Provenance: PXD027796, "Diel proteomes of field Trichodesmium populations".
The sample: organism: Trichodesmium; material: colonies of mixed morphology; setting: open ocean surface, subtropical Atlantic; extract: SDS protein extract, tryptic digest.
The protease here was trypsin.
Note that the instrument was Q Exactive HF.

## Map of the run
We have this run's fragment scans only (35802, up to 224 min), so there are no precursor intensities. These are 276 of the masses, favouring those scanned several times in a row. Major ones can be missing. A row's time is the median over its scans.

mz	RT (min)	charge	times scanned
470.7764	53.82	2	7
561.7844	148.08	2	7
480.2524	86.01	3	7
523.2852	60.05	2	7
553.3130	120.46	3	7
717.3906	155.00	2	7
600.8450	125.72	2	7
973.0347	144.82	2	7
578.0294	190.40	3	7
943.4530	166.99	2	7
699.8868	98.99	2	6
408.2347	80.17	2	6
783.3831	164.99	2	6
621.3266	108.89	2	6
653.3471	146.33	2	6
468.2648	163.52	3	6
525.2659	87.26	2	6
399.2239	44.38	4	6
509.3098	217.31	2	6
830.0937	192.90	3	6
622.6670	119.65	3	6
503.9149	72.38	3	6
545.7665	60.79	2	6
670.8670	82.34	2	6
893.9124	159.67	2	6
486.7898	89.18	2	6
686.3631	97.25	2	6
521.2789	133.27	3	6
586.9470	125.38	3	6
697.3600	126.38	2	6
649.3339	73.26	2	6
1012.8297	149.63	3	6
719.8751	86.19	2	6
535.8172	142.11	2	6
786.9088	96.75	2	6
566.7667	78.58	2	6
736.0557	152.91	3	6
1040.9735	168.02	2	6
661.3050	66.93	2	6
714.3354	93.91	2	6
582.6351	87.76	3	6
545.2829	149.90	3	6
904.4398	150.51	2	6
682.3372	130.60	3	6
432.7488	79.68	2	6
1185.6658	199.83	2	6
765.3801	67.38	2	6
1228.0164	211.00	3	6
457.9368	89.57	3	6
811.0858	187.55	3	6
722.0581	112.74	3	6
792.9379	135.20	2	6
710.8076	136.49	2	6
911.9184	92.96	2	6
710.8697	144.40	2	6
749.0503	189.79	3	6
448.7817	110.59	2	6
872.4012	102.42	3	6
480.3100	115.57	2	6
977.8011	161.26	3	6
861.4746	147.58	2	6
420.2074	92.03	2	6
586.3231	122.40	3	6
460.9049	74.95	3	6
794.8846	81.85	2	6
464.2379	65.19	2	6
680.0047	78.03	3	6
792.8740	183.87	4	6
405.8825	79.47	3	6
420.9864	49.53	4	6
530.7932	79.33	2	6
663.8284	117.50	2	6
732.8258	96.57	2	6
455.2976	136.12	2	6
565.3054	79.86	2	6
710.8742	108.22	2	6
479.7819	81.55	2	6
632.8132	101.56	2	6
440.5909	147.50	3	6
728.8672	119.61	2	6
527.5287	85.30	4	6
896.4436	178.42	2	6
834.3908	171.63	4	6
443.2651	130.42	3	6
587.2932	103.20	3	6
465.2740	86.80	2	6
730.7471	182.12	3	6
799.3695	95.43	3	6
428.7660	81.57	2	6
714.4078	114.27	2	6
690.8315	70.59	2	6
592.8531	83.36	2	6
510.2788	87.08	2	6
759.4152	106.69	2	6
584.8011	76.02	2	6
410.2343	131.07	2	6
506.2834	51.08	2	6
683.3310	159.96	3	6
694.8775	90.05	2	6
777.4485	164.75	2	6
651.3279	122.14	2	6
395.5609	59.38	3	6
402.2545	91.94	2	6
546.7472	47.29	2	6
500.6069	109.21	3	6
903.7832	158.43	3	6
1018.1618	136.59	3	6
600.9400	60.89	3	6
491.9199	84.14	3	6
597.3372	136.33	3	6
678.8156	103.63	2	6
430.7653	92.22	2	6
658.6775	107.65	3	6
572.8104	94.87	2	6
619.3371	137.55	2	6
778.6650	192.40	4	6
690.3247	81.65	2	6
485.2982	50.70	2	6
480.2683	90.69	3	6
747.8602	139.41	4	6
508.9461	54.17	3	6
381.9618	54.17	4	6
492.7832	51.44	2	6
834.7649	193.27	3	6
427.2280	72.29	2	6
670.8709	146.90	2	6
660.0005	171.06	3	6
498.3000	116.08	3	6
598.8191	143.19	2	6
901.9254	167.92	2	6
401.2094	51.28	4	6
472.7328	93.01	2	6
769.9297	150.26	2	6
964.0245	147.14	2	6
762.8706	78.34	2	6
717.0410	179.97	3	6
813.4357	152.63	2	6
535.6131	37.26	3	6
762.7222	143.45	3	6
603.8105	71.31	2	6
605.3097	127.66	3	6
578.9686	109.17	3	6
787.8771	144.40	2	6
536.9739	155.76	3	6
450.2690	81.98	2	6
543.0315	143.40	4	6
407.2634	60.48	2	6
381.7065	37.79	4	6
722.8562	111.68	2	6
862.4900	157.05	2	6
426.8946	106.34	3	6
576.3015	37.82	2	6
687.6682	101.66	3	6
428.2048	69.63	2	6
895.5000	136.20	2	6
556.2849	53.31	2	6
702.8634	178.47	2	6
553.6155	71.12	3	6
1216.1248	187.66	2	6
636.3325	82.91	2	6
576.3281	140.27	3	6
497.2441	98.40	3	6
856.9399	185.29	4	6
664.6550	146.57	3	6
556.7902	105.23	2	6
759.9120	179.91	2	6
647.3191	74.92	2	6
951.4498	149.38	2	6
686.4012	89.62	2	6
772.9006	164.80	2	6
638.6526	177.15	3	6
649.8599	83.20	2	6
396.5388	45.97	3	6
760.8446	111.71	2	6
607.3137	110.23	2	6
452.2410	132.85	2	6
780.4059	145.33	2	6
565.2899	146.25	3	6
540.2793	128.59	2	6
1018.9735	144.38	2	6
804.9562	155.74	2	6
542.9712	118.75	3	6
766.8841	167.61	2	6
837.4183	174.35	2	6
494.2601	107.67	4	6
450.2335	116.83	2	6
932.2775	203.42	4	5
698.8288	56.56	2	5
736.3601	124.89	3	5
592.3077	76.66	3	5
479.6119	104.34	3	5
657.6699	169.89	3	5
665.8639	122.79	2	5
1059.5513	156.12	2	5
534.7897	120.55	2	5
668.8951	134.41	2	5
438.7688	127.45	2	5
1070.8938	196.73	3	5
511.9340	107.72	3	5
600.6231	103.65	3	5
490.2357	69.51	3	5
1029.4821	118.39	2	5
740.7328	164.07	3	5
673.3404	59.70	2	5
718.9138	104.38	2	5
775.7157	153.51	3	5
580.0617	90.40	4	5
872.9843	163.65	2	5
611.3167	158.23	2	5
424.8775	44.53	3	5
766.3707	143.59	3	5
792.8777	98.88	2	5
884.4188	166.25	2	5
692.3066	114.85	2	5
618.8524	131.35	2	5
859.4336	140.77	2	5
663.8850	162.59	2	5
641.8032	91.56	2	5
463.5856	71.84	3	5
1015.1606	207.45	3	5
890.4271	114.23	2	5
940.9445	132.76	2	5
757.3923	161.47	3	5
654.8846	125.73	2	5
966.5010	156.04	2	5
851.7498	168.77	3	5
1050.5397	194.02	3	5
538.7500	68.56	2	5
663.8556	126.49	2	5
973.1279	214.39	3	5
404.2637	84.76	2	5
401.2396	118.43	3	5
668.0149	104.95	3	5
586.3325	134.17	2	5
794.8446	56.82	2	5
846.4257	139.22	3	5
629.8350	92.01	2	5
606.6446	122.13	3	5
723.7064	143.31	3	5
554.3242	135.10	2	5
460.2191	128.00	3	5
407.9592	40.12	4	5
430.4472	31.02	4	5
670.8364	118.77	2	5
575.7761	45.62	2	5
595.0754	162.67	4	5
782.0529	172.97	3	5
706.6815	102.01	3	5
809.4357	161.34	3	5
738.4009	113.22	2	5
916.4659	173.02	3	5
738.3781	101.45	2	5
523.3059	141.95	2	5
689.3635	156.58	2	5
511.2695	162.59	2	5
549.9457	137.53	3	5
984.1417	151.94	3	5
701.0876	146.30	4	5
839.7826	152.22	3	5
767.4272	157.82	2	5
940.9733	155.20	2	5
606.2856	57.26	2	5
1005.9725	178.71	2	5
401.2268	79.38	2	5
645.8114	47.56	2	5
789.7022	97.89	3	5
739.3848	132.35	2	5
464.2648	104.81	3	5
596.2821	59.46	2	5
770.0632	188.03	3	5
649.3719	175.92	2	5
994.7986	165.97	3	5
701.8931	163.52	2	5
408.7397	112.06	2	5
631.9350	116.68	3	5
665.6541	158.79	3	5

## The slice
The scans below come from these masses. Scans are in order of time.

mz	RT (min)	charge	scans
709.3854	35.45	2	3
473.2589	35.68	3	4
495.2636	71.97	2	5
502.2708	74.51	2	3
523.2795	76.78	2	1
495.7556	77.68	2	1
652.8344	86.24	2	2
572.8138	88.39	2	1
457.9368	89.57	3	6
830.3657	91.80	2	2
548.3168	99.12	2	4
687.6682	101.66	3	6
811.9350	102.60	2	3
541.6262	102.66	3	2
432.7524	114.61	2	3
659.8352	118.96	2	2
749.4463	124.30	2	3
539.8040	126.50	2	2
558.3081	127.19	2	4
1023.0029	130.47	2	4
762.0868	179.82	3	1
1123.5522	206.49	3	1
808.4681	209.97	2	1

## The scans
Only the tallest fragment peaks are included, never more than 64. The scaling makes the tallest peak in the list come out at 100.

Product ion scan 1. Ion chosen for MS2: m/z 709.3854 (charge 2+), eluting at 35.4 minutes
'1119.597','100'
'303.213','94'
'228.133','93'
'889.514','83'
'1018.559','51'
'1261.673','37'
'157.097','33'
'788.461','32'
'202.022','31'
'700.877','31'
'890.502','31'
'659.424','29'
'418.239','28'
Sequence: VGAATETELKDRK
Estimated probability: 0.99
Alternatives: none
Ions assigned:
303.213  y2
418.239  y3
659.424  y5
788.461  y6
889.514  y7
1018.559  y8
1119.597  y9
1261.673  y11
157.097  b2
228.133  b3
700.877  p-NH3^2+

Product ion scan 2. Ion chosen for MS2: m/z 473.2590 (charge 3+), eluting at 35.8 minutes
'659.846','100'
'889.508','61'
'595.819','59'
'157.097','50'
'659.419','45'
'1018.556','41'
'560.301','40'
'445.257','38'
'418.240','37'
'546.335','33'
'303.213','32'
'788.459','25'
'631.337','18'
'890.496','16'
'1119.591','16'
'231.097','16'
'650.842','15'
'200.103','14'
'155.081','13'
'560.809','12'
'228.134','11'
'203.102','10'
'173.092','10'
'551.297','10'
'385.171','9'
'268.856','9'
The same neutral mass as scan 1, in a different charge state and at about the same time. Recurring here: that scan's b3, y2, y3, y5, y6, y7, y8 and y9.
Sequence: VGAATETELKDRK
Estimated probability: 0.99
Alternatives: none
Ions assigned:
303.213  y2
418.240  y3
546.335  y4
659.419  y5
788.459  y6
889.508  y7
445.257  y7^2+
1018.556  y8
1119.591  y9
560.301  y9^2+
595.819  y10^2+
631.337  y11^2+
659.846  y12^2+
157.097  b2
228.134  b3
551.297  y9-H2O^2+
650.842  y12-H2O^2+
155.081  internal AT-H2O
173.092  internal AT
200.103  internal GAA
203.102  internal TE-CO
231.097  internal TE

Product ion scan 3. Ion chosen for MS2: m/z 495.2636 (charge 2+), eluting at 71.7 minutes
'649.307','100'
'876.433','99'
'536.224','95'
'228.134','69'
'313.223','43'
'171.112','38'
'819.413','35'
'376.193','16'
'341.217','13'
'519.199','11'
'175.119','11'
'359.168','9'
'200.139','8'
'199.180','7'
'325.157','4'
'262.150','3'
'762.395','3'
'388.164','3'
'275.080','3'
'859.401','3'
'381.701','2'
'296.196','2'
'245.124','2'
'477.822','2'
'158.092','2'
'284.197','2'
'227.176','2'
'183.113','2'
Sequence: LGGLIC[Carbamidomethyl]NSR
Estimated probability: 0.99
Alternatives: none
Ions assigned:
175.119  y1
262.150  y2
376.193  y3
536.224  y4
649.307  y5
325.157  y5^2+
762.395  y6
381.701  y6^2+
819.413  y7
876.433  y8
171.112  b2
228.134  b3
341.217  b4
158.092  y1-NH3
245.124  y2-NH3
359.168  y3-NH3
519.199  y4-NH3
859.401  y8-NH3
200.139  a3
313.223  a4
199.180  internal LI-CO
227.176  internal LI
275.080  internal C[Carbamidomethyl]N
284.197  internal GLI
388.164  internal IC[Carbamidomethyl]N

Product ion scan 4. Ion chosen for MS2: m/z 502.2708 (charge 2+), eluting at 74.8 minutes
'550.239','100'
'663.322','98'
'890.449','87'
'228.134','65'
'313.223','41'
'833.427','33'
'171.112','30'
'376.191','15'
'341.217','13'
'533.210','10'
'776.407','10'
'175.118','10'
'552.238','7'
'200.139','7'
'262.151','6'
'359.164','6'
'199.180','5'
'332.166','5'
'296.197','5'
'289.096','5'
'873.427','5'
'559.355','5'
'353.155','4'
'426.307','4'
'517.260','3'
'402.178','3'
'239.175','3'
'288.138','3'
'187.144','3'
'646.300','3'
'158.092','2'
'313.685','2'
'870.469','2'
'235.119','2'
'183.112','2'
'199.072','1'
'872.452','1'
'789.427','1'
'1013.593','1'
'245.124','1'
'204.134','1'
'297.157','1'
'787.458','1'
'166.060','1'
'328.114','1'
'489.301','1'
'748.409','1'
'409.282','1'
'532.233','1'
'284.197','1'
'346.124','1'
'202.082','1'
Relative to scan 3, the neutral mass is about 14.01 Da heavier. Recurring here: that scan's b2, b3, b4, y1, y2 and y3. Shifted by that mass, divided by the ion's charge: that scan's y4 to 550.239, y5 to 663.322, y5^2+ to 332.166, y6 to 776.407, y7 to 833.427.
Sequence: LGGLIC[Propionamide]NSR
Estimated probability: 0.90
Alternatives: none
Ions assigned:
175.118  y1
262.151  y2
376.191  y3
550.239  y4
663.322  y5
332.166  y5^2+
776.407  y6
833.427  y7
890.449  y8
171.112  b2
228.134  b3
341.217  b4
158.092  y1-NH3
245.124  y2-NH3
359.164  y3-NH3
532.233  y4-H2O
533.210  y4-NH3
646.300  y5-NH3
873.427  y8-NH3
200.139  a3
313.223  a4
202.082  internal NS
284.197  internal GLI
288.138  internal IC[Propionamide]
289.096  internal C[Propionamide]N
402.178  internal IC[Propionamide]N

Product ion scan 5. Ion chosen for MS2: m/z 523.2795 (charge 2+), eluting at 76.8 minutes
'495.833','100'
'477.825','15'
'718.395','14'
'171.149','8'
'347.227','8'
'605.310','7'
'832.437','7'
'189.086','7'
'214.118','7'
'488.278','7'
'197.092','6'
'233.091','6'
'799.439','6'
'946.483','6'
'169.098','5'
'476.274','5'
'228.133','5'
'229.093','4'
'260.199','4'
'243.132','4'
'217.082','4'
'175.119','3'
Sequence: VNNLEESLK
Estimated probability: 0.99
Alternatives: none
Ions assigned:
260.199  y2
347.227  y3
476.274  y4
605.310  y5
718.395  y6
832.437  y7
946.483  y8
214.118  b2
197.092  b2-NH3

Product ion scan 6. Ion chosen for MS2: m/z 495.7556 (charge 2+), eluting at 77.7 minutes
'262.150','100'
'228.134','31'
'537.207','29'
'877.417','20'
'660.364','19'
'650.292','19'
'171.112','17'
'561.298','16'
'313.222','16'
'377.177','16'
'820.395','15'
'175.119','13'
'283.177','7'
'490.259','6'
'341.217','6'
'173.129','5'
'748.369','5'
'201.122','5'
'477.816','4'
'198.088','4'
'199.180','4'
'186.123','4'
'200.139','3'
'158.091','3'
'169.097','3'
Relative to scan 3, this peptide measures about 0.98 Da heavier. The peaks in common include scan 3's b2, b3, b4, y1 and y2. Moved by the same mass: scan 3's y3 to 377.177, y4 to 537.207, y5 to 650.292, y7 to 820.395, y8 to 877.417.
Sequence: LGGLIC[Carbamidomethyl]N[Deamidated]SR
Estimated probability: 0.99
Alternatives: none
Ions assigned:
175.119  y1
262.150  y2
377.177  y3
537.207  y4
650.292  y5
820.395  y7
877.417  y8
171.112  b2
228.134  b3
341.217  b4
158.091  y1-NH3
200.139  a3
313.222  a4

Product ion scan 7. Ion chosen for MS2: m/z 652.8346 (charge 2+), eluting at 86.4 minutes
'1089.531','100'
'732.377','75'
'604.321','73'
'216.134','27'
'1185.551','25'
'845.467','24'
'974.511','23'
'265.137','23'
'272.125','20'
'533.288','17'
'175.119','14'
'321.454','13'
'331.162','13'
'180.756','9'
Sequence: SKDELQAVMQR
Estimated probability: 0.99
Alternatives: none
Ions assigned:
175.119  y1
533.288  y4
604.321  y5
732.377  y6
845.467  y7
974.511  y8
1089.531  y9
216.134  b2
331.162  b3

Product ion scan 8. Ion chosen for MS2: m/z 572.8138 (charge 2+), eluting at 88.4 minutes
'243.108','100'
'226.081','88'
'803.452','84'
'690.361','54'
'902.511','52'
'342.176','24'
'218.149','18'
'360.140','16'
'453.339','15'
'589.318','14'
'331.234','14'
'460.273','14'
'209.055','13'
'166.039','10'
Sequence: none found

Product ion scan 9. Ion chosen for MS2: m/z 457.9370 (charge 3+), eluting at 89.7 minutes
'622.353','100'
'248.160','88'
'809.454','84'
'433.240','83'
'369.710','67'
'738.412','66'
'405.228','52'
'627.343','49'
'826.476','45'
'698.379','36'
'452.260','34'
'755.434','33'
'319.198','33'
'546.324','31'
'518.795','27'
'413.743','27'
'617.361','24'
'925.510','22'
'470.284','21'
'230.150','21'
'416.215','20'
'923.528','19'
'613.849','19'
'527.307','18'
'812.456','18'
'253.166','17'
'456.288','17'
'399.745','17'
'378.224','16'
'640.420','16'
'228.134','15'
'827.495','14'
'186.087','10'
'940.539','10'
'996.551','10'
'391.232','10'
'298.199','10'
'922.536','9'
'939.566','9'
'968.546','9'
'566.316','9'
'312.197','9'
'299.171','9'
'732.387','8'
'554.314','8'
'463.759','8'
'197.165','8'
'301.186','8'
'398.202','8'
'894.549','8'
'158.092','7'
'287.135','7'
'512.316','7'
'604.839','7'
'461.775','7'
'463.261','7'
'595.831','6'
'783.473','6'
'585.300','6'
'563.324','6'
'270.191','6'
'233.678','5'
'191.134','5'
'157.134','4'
Sequence: KLRLEDAINATK
Estimated probability: 0.40
Alternatives: KLRIEDALNATK (0.40); KLRLEDALNATK (0.15)
The I/L forms fit the peaks equally well.
Ions assigned (best match):
248.160  y2
319.198  y3
433.240  y4
546.324  y5
617.361  y6
732.387  y7
622.353  y11^2+
640.420  b5
755.434  b6
378.224  b6^2+
826.476  b7
413.743  b7^2+
939.566  b8
470.284  b8^2+
527.307  b9^2+
230.150  y2-H2O
301.186  y3-H2O
416.215  y4-NH3
191.134  b3-NH3^2+
312.197  b5-NH3^2+
738.412  b6-NH3
369.710  b6-NH3^2+
809.454  b7-NH3
405.228  b7-NH3^2+
922.536  b8-NH3
461.775  b8-NH3^2+
518.795  b9-NH3^2+
554.314  b10-NH3^2+
604.839  b11-NH3^2+
452.260  p-NH3^3+
158.092  internal NA-CO
186.087  internal NA
228.134  internal IN
270.191  internal LR
287.135  internal NAT
299.171  internal AIN
512.316  internal LRLE

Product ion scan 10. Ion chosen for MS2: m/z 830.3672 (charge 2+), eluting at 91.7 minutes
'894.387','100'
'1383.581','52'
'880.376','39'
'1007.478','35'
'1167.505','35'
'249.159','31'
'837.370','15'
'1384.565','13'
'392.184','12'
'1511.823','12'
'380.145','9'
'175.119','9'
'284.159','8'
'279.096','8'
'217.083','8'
Sequence: IYDTC[Carbamidomethyl]IGC[Propionamide]TQC[Carbamidomethyl]VR
Estimated probability: 0.70
Alternatives: none
Ions assigned:
175.119  y1
837.370  y6
894.387  y7
1007.478  y8
1167.505  y9
1383.581  y11
392.184  b3
249.159  a2
217.083  internal DT
279.096  internal YD
380.145  internal YDT

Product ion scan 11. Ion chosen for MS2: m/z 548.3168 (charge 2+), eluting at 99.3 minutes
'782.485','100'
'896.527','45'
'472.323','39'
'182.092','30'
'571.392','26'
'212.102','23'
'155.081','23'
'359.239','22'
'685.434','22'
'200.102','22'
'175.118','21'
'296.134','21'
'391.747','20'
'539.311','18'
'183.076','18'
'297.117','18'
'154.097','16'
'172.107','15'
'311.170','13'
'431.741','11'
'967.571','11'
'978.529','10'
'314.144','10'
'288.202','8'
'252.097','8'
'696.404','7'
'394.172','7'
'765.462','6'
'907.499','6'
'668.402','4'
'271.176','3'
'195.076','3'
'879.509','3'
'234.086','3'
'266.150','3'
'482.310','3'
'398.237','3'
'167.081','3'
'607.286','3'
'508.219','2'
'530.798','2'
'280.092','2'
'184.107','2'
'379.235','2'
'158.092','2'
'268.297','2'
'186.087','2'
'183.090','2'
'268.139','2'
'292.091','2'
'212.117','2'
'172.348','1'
Sequence: QANPNVLALR
Estimated probability: 0.99
Alternatives: none
Ions assigned:
175.118  y1
288.202  y2
359.239  y3
472.323  y4
571.392  y5
685.434  y6
782.485  y7
391.747  y7^2+
896.527  y8
967.571  y9
200.102  b2
314.144  b3
158.092  y1-NH3
271.176  y2-NH3
668.402  y6-NH3
765.462  y7-NH3
879.509  y8-NH3
182.092  b2-H2O
183.076  b2-NH3
296.134  b3-H2O
297.117  b3-NH3
394.172  b4-NH3
607.286  b6-NH3
172.107  a2
539.311  p-H2O^2+
184.107  internal NP-CO
186.087  internal AN
212.102  internal NP
311.170  internal PNV
398.237  internal NVLA

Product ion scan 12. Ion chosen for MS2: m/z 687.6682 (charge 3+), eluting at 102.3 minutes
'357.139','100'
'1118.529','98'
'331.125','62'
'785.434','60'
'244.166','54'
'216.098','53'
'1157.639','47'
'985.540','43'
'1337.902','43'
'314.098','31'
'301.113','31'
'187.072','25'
Sequence: TNDAAGDGTTTATVLAHAM[Oxidation]VK
Estimated probability: 0.30
Alternatives: TNDAAGDGTTTATVLAH[Oxidation]AMVK (0.10)
The site of the modification is ambiguous.
Ions assigned (best match):
785.434  y7
1157.639  y11
216.098  b2
331.125  b3
314.098  b3-NH3
187.072  internal DA
301.113  internal NDA

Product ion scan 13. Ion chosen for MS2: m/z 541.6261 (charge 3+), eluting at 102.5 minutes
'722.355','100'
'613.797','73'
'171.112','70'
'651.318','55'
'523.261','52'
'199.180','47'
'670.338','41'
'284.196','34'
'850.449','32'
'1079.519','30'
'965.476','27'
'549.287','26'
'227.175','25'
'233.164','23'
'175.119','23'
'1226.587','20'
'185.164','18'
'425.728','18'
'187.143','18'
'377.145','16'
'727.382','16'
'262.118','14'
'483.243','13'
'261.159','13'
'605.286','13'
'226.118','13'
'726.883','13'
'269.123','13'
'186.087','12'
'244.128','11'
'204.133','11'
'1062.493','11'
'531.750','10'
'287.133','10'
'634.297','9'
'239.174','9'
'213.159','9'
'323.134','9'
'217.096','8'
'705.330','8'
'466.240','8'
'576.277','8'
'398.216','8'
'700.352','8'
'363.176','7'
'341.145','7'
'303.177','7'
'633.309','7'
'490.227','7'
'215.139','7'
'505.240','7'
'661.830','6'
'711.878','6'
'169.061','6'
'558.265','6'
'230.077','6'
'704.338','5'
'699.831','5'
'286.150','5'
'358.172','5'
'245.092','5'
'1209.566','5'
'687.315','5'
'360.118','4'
Sequence: AVILFNDKAQGYQR
Estimated probability: 0.99
Alternatives: none
Ions assigned:
175.119  y1
303.177  y2
466.240  y3
523.261  y4
651.318  y5
722.355  y6
850.449  y7
425.728  y7^2+
965.476  y8
483.243  y8^2+
1079.519  y9
1226.587  y10
613.797  y10^2+
670.338  y11^2+
726.883  y12^2+
171.112  b2
284.196  b3
286.150  y2-NH3
634.297  y5-NH3
705.330  y6-NH3
1062.493  y9-NH3
531.750  y9-NH3^2+
1209.566  y10-NH3
605.286  y10-NH3^2+
661.830  y11-NH3^2+
185.164  internal VI-CO
186.087  internal QG
199.180  internal IL-CO
213.159  internal VI
227.175  internal IL
230.077  internal ND
233.164  internal LF-CO
244.128  internal DK
261.159  internal LF
262.118  internal FN
358.172  internal NDK
377.145  internal FND
490.227  internal LFND
505.240  internal FNDK
727.382  y12^2+ isotope

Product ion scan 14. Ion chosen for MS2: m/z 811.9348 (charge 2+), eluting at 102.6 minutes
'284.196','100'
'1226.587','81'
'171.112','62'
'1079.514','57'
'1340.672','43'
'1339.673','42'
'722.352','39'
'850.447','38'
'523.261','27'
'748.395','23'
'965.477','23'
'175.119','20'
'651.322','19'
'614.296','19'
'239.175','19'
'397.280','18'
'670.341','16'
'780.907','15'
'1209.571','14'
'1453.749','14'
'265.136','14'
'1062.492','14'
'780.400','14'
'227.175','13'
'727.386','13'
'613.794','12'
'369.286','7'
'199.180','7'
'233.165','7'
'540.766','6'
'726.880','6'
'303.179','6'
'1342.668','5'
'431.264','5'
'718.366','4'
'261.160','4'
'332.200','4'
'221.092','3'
The same neutral mass as scan 13, in a different charge state and at about the same time. The peaks in common include scan 13's y6, y7, y8, y9, y10, y10^2+, y11^2+ and y12^2+.
Sequence: AVILFNDKAQGYQR
Estimated probability: 0.99
Alternatives: none
Ions assigned:
175.119  y1
303.179  y2
523.261  y4
651.322  y5
722.352  y6
850.447  y7
965.477  y8
1079.514  y9
1226.587  y10
613.794  y10^2+
1339.673  y11
670.341  y11^2+
726.880  y12^2+
171.112  b2
284.196  b3
397.280  b4
1062.492  y9-NH3
1209.571  y10-NH3
718.366  y12-NH3^2+
369.286  a4
199.180  internal IL-CO
221.092  internal GY
227.175  internal IL
233.165  internal LF-CO
261.160  internal LF
1340.672  y11 isotope

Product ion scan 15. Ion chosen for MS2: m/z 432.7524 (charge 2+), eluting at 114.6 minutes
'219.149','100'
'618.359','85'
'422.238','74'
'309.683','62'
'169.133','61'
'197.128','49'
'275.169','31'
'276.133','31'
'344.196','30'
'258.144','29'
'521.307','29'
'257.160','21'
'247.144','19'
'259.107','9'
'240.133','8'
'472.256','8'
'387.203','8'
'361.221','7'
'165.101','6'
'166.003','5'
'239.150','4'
Sequence: VFPVFQK
Estimated probability: 0.65
Alternatives: none
Ions assigned:
275.169  y2
422.238  y3
521.307  y4
618.359  y5
309.683  y5^2+
247.144  b2
344.196  b3
257.160  y2-H2O
258.144  y2-NH3
219.149  a2
169.133  internal PV-CO
197.128  internal PV
276.133  internal FQ
472.256  internal PVFQ

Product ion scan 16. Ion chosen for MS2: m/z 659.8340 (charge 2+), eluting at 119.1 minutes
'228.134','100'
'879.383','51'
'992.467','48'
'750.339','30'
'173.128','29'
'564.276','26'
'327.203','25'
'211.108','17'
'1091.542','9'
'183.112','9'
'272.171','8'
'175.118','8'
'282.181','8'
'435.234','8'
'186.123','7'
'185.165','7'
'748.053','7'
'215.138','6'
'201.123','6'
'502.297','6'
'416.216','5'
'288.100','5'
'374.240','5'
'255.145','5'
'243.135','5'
Sequence: LNVLEADEYPR
Estimated probability: 0.99
Alternatives: none
Ions assigned:
175.118  y1
272.171  y2
435.234  y3
564.276  y4
750.339  y6
879.383  y7
992.467  y8
1091.542  y9
228.134  b2
327.203  b3
255.145  y2-NH3
211.108  b2-NH3
215.138  internal LE-CO
243.135  internal LE

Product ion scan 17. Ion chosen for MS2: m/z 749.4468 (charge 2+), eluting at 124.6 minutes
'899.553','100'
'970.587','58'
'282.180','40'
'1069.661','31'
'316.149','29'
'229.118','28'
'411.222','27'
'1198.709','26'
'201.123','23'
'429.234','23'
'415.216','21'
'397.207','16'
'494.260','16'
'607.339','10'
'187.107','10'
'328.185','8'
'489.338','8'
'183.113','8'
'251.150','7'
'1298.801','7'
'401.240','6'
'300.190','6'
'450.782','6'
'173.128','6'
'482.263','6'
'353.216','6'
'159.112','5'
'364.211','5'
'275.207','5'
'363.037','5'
Sequence: ISVEVAPALETIKK
Estimated probability: 0.99
Alternatives: none
Ions assigned:
275.207  y2
489.338  y4
899.553  y8
970.587  y9
1069.661  y10
1198.709  y11
201.123  b2
300.190  b3
429.234  b4
183.113  b2-H2O
282.180  b3-H2O
411.222  b4-H2O
173.128  a2
401.240  a4
159.112  internal SV-CO
187.107  internal SV
229.118  internal VE
316.149  internal SVE
328.185  internal VEV
353.216  internal APAL
397.207  internal EVAP
415.216  internal SVEV

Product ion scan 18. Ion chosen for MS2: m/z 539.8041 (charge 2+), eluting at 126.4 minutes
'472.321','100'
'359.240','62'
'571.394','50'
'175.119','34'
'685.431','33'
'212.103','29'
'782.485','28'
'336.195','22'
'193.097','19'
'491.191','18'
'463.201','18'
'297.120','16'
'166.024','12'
Relative to scan 11, the neutral mass is about 17.03 Da lighter. Recurring here: that scan's y1, y3, y4, y5, y6 and y7. Shifted by that mass: scan 11's b3 to 297.120.
Sequence: [Gln->pyro-Glu]-QANPNVLALR
Estimated probability: 0.99
Alternatives: none
Ions assigned:
175.119  y1
359.240  y3
472.321  y4
571.394  y5
685.431  y6
782.485  y7
297.120  b3
491.191  b5-NH3
212.103  internal NP

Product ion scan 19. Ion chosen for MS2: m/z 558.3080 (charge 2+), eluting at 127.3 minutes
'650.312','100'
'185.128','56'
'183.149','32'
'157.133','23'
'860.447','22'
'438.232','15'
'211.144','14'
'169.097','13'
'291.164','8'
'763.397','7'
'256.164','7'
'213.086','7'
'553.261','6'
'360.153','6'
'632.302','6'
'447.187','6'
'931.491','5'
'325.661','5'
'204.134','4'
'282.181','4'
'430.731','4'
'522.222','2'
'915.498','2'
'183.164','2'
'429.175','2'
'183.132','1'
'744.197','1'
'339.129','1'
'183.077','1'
Sequence: LAAPIPDFSGK
Estimated probability: 0.99
Alternatives: none
Ions assigned:
204.134  y2
291.164  y3
438.232  y4
553.261  y5
650.312  y6
325.661  y6^2+
763.397  y7
860.447  y8
430.731  y8^2+
931.491  y9
185.128  b2
256.164  b3
632.302  y6-H2O
157.133  a2
169.097  internal AP
183.149  internal PI-CO
211.144  internal PI
213.086  internal PD
282.181  internal API
360.153  internal PDF
447.187  internal PDFS

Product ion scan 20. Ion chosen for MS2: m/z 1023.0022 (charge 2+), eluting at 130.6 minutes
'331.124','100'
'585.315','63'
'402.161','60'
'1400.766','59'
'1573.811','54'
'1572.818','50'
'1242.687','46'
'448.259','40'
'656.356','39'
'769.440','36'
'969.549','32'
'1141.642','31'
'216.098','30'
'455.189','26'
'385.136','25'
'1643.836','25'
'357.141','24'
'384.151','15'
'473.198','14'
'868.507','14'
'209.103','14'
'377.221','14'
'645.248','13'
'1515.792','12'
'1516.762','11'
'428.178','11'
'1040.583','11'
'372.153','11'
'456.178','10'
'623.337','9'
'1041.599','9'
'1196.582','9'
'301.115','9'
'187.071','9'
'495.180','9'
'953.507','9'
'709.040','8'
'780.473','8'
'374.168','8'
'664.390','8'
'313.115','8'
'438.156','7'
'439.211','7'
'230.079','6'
Sequence: TNDAAGDGTTTATVLAHAMVK
Estimated probability: 0.99
Alternatives: none
Ions assigned:
377.221  y3
448.259  y4
585.315  y5
656.356  y6
769.440  y7
868.507  y8
969.549  y9
1040.583  y10
1141.642  y11
1242.687  y12
1400.766  y14
1515.792  y15
1572.818  y16
1643.836  y17
216.098  b2
331.124  b3
402.161  b4
473.198  b5
645.248  b7
313.115  b3-H2O
384.151  b4-H2O
385.136  b4-NH3
455.189  b5-H2O
456.178  b5-NH3
374.168  a4
187.071  internal DA
209.103  internal AH
230.079  internal ND
301.115  internal NDA
372.153  internal NDAA
439.211  internal HAMV
1573.811  y16 isotope

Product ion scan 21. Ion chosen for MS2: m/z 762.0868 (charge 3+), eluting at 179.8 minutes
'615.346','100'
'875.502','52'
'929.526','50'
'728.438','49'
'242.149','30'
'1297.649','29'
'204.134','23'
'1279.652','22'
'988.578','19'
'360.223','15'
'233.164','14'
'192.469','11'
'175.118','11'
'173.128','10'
Sequence: AGLADPNRPVASFIFLGPTGVGK
Estimated probability: 0.90
Alternatives: none
Ions assigned:
204.134  y2
360.223  y4
615.346  y7
728.438  y8
875.502  y9
988.578  y10
242.149  b3
1279.652  b13-NH3

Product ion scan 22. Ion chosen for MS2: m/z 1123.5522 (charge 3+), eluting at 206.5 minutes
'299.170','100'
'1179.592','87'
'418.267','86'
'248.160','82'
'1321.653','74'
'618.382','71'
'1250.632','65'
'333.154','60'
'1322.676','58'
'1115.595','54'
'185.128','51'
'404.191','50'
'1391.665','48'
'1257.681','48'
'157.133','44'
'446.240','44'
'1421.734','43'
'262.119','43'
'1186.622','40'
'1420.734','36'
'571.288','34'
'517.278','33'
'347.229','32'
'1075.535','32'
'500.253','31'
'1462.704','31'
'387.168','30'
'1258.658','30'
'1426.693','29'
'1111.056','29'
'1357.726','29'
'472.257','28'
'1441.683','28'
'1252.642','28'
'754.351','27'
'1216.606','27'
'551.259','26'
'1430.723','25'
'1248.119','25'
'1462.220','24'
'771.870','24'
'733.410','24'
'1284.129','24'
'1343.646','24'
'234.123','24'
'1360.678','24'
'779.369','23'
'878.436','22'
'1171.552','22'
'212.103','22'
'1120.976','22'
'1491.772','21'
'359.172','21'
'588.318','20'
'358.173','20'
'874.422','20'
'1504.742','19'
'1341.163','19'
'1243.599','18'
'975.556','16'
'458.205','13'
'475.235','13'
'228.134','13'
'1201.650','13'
Sequence: not identified

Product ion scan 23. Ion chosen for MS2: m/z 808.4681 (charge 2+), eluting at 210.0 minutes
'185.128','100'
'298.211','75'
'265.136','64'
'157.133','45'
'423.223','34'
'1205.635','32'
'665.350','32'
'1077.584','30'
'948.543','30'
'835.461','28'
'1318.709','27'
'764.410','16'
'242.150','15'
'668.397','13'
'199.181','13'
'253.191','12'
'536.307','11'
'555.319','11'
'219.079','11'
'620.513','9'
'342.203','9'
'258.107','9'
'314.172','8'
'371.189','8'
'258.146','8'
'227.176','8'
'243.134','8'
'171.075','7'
Sequence: not identified

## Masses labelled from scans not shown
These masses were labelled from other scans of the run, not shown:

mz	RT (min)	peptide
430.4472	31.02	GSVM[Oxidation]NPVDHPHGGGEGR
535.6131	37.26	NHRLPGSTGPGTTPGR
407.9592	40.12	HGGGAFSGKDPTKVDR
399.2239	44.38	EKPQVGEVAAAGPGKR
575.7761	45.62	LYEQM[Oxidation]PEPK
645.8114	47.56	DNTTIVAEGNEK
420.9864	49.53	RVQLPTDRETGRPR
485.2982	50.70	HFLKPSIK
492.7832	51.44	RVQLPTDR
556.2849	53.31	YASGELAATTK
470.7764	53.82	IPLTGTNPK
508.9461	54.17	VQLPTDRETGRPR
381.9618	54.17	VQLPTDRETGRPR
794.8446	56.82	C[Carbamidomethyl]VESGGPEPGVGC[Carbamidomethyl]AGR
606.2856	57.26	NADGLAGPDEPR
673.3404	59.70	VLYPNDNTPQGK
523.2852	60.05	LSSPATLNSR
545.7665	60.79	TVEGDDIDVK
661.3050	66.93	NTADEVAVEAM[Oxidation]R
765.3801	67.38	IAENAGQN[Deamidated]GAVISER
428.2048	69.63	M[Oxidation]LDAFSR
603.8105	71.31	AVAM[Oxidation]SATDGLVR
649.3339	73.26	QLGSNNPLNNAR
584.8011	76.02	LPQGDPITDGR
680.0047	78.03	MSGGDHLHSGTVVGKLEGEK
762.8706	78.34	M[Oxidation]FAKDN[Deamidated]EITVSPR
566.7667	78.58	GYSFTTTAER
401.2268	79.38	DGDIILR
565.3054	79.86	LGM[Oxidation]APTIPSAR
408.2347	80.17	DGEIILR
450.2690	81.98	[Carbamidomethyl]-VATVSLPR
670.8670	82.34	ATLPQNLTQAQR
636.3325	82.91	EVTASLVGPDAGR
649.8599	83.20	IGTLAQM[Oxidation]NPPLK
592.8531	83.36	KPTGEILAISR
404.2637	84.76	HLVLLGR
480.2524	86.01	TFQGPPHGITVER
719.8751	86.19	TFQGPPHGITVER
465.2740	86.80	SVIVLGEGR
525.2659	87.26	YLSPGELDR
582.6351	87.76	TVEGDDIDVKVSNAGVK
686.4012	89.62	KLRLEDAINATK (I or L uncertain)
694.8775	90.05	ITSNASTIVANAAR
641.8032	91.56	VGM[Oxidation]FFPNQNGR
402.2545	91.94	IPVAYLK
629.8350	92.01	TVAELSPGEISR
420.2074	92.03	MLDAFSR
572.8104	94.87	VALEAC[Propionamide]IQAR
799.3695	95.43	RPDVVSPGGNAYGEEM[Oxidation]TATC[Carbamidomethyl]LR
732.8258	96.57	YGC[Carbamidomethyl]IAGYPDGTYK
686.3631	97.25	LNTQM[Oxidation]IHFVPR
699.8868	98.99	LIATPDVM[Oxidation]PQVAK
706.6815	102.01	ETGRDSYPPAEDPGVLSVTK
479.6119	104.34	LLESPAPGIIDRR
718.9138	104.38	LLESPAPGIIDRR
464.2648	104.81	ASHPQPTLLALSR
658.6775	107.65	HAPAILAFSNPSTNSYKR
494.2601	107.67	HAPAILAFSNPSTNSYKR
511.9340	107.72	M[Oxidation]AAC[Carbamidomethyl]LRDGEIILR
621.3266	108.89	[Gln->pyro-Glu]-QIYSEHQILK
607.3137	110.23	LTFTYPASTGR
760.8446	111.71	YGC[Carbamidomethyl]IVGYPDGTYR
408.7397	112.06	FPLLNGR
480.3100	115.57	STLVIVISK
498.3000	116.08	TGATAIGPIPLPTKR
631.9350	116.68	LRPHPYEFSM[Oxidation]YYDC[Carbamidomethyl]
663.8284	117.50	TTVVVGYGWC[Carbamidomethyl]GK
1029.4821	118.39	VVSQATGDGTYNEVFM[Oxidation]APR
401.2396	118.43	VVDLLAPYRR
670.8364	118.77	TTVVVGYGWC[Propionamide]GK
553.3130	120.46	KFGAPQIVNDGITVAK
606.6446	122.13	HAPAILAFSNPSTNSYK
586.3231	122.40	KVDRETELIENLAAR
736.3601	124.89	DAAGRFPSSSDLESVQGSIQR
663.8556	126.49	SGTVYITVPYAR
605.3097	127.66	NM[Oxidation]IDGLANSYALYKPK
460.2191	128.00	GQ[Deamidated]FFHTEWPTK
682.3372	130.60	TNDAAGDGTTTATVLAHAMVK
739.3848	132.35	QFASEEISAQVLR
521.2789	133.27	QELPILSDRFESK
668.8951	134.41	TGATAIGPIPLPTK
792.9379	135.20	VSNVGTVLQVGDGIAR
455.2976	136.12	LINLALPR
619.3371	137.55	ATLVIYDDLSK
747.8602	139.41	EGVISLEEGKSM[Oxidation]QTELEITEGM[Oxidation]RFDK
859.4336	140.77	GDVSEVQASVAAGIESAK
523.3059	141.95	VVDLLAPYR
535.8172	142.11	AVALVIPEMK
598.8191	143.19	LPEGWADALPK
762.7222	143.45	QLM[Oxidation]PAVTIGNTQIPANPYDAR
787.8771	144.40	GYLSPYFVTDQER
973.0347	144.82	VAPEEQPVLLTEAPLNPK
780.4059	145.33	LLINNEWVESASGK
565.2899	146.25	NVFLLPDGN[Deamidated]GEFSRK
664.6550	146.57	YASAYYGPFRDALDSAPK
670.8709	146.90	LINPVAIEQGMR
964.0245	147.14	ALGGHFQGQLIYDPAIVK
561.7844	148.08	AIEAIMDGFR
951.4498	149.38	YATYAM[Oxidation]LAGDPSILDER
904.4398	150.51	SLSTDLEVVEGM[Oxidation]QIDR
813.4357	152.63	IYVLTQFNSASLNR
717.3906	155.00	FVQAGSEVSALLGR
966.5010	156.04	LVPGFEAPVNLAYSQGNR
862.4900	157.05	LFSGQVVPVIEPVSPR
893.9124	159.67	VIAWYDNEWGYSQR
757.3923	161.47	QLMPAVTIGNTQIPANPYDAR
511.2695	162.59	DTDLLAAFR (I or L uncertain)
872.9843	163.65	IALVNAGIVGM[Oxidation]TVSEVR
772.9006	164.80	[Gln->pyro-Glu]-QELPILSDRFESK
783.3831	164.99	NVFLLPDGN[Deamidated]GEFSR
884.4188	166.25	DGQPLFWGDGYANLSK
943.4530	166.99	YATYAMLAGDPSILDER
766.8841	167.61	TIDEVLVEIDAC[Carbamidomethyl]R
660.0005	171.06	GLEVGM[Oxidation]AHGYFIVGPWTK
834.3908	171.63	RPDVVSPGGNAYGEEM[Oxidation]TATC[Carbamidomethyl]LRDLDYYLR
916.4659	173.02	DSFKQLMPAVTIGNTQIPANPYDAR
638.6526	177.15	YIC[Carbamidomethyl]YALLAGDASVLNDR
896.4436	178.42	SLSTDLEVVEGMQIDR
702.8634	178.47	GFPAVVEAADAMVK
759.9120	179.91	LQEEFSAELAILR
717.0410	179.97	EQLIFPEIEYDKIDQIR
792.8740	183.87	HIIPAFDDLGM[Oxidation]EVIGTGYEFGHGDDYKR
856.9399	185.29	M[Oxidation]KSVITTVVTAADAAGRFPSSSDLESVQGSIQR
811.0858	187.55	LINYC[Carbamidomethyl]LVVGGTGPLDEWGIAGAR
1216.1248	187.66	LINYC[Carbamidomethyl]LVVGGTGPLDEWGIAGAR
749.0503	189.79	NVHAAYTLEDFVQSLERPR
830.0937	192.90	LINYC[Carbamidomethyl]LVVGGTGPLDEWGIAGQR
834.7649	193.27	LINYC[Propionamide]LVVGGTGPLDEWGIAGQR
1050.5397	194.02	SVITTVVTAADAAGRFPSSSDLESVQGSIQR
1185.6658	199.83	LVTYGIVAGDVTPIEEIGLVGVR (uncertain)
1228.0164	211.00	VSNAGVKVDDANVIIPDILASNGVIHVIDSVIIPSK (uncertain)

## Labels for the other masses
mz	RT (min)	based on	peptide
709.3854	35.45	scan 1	VGAATETELKDRK
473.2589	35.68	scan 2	VGAATETELKDRK
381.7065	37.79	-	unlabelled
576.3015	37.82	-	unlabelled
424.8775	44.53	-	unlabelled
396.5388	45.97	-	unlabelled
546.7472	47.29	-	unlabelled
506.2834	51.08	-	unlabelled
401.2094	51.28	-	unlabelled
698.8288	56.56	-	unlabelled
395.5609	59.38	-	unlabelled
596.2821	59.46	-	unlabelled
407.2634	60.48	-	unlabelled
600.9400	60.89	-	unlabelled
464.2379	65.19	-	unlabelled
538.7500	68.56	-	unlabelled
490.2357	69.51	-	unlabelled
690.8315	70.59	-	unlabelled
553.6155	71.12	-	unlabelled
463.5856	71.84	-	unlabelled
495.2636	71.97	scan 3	LGGLIC[Carbamidomethyl]NSR
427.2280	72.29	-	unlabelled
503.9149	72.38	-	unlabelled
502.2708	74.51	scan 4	LGGLIC[Propionamide]NSR
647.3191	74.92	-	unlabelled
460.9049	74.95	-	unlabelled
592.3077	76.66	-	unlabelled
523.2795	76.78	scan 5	VNNLEESLK
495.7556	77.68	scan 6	LGGLIC[Carbamidomethyl]N[Deamidated]SR
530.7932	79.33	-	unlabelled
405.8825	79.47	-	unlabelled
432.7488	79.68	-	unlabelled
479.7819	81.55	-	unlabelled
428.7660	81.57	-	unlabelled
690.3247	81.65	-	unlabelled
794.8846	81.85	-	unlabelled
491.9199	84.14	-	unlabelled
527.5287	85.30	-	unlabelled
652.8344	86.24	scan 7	SKDELQAVMQR
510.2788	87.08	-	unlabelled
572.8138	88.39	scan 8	unlabelled
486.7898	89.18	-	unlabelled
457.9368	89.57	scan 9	KLRLEDAINATK (I or L uncertain)
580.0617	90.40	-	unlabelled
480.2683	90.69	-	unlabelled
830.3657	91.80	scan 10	IYDTC[Carbamidomethyl]IGC[Propionamide]TQC[Carbamidomethyl]VR (uncertain)
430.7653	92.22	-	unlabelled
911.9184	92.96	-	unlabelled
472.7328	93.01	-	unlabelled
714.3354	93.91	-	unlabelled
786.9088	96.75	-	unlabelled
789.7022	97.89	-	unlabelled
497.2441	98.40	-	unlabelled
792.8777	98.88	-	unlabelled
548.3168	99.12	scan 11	QANPNVLALR
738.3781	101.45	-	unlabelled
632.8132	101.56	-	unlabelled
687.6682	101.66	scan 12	TNDAAGDGTTTATVLAHAM[Oxidation]VK (only a guess)
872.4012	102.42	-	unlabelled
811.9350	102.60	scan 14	AVILFNDKAQGYQR
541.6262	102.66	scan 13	AVILFNDKAQGYQR
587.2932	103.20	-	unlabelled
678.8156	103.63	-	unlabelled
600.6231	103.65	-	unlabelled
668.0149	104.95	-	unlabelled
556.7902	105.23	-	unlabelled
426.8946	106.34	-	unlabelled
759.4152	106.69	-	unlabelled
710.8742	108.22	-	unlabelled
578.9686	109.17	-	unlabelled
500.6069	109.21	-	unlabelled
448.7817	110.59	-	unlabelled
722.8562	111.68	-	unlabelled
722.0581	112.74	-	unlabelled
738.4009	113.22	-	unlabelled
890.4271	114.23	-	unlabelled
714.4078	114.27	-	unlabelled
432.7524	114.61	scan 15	VFPVFQK (uncertain)
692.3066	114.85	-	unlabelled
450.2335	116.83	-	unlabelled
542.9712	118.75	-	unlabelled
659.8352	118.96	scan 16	LNVLEADEYPR
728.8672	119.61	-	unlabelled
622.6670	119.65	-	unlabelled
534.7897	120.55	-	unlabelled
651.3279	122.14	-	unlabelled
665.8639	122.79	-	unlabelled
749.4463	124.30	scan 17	ISVEVAPALETIKK
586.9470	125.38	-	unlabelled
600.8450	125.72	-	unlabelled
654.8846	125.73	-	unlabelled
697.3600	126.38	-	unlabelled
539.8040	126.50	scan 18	[Gln->pyro-Glu]-QANPNVLALR
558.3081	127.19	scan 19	LAAPIPDFSGK
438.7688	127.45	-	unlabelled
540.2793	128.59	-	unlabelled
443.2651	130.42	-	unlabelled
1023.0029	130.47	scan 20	TNDAAGDGTTTATVLAHAMVK
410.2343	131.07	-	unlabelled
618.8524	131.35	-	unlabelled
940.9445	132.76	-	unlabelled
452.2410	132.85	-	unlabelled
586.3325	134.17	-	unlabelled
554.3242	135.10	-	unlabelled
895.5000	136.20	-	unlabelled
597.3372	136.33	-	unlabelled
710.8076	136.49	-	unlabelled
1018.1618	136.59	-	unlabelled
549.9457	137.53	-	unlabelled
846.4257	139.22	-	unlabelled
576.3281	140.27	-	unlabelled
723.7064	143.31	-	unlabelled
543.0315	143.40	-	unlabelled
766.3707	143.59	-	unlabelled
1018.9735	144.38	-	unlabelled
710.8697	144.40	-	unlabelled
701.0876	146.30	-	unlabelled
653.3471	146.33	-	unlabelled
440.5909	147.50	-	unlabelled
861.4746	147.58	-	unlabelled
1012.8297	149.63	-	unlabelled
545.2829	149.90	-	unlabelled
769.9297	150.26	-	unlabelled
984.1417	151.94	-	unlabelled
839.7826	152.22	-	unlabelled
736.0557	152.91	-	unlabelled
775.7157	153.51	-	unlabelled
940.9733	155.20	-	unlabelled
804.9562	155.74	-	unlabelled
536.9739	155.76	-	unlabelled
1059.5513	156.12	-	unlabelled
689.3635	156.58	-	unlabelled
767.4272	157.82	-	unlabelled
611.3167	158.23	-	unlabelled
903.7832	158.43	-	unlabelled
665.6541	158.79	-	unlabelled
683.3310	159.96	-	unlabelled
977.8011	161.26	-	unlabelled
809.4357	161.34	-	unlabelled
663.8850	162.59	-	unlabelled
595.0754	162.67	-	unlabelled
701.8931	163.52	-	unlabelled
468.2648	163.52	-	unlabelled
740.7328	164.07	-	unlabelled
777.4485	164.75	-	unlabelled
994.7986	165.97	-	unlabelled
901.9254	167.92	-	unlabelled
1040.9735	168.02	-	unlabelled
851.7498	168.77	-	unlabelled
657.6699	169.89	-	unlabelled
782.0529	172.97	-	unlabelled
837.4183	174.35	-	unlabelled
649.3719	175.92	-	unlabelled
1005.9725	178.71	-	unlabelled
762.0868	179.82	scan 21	AGLADPNRPVASFIFLGPTGVGK
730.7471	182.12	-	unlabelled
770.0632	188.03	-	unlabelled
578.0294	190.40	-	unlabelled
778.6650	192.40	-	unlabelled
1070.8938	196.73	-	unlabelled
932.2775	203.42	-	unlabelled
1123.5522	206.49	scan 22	unlabelled
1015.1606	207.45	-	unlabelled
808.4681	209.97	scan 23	unlabelled
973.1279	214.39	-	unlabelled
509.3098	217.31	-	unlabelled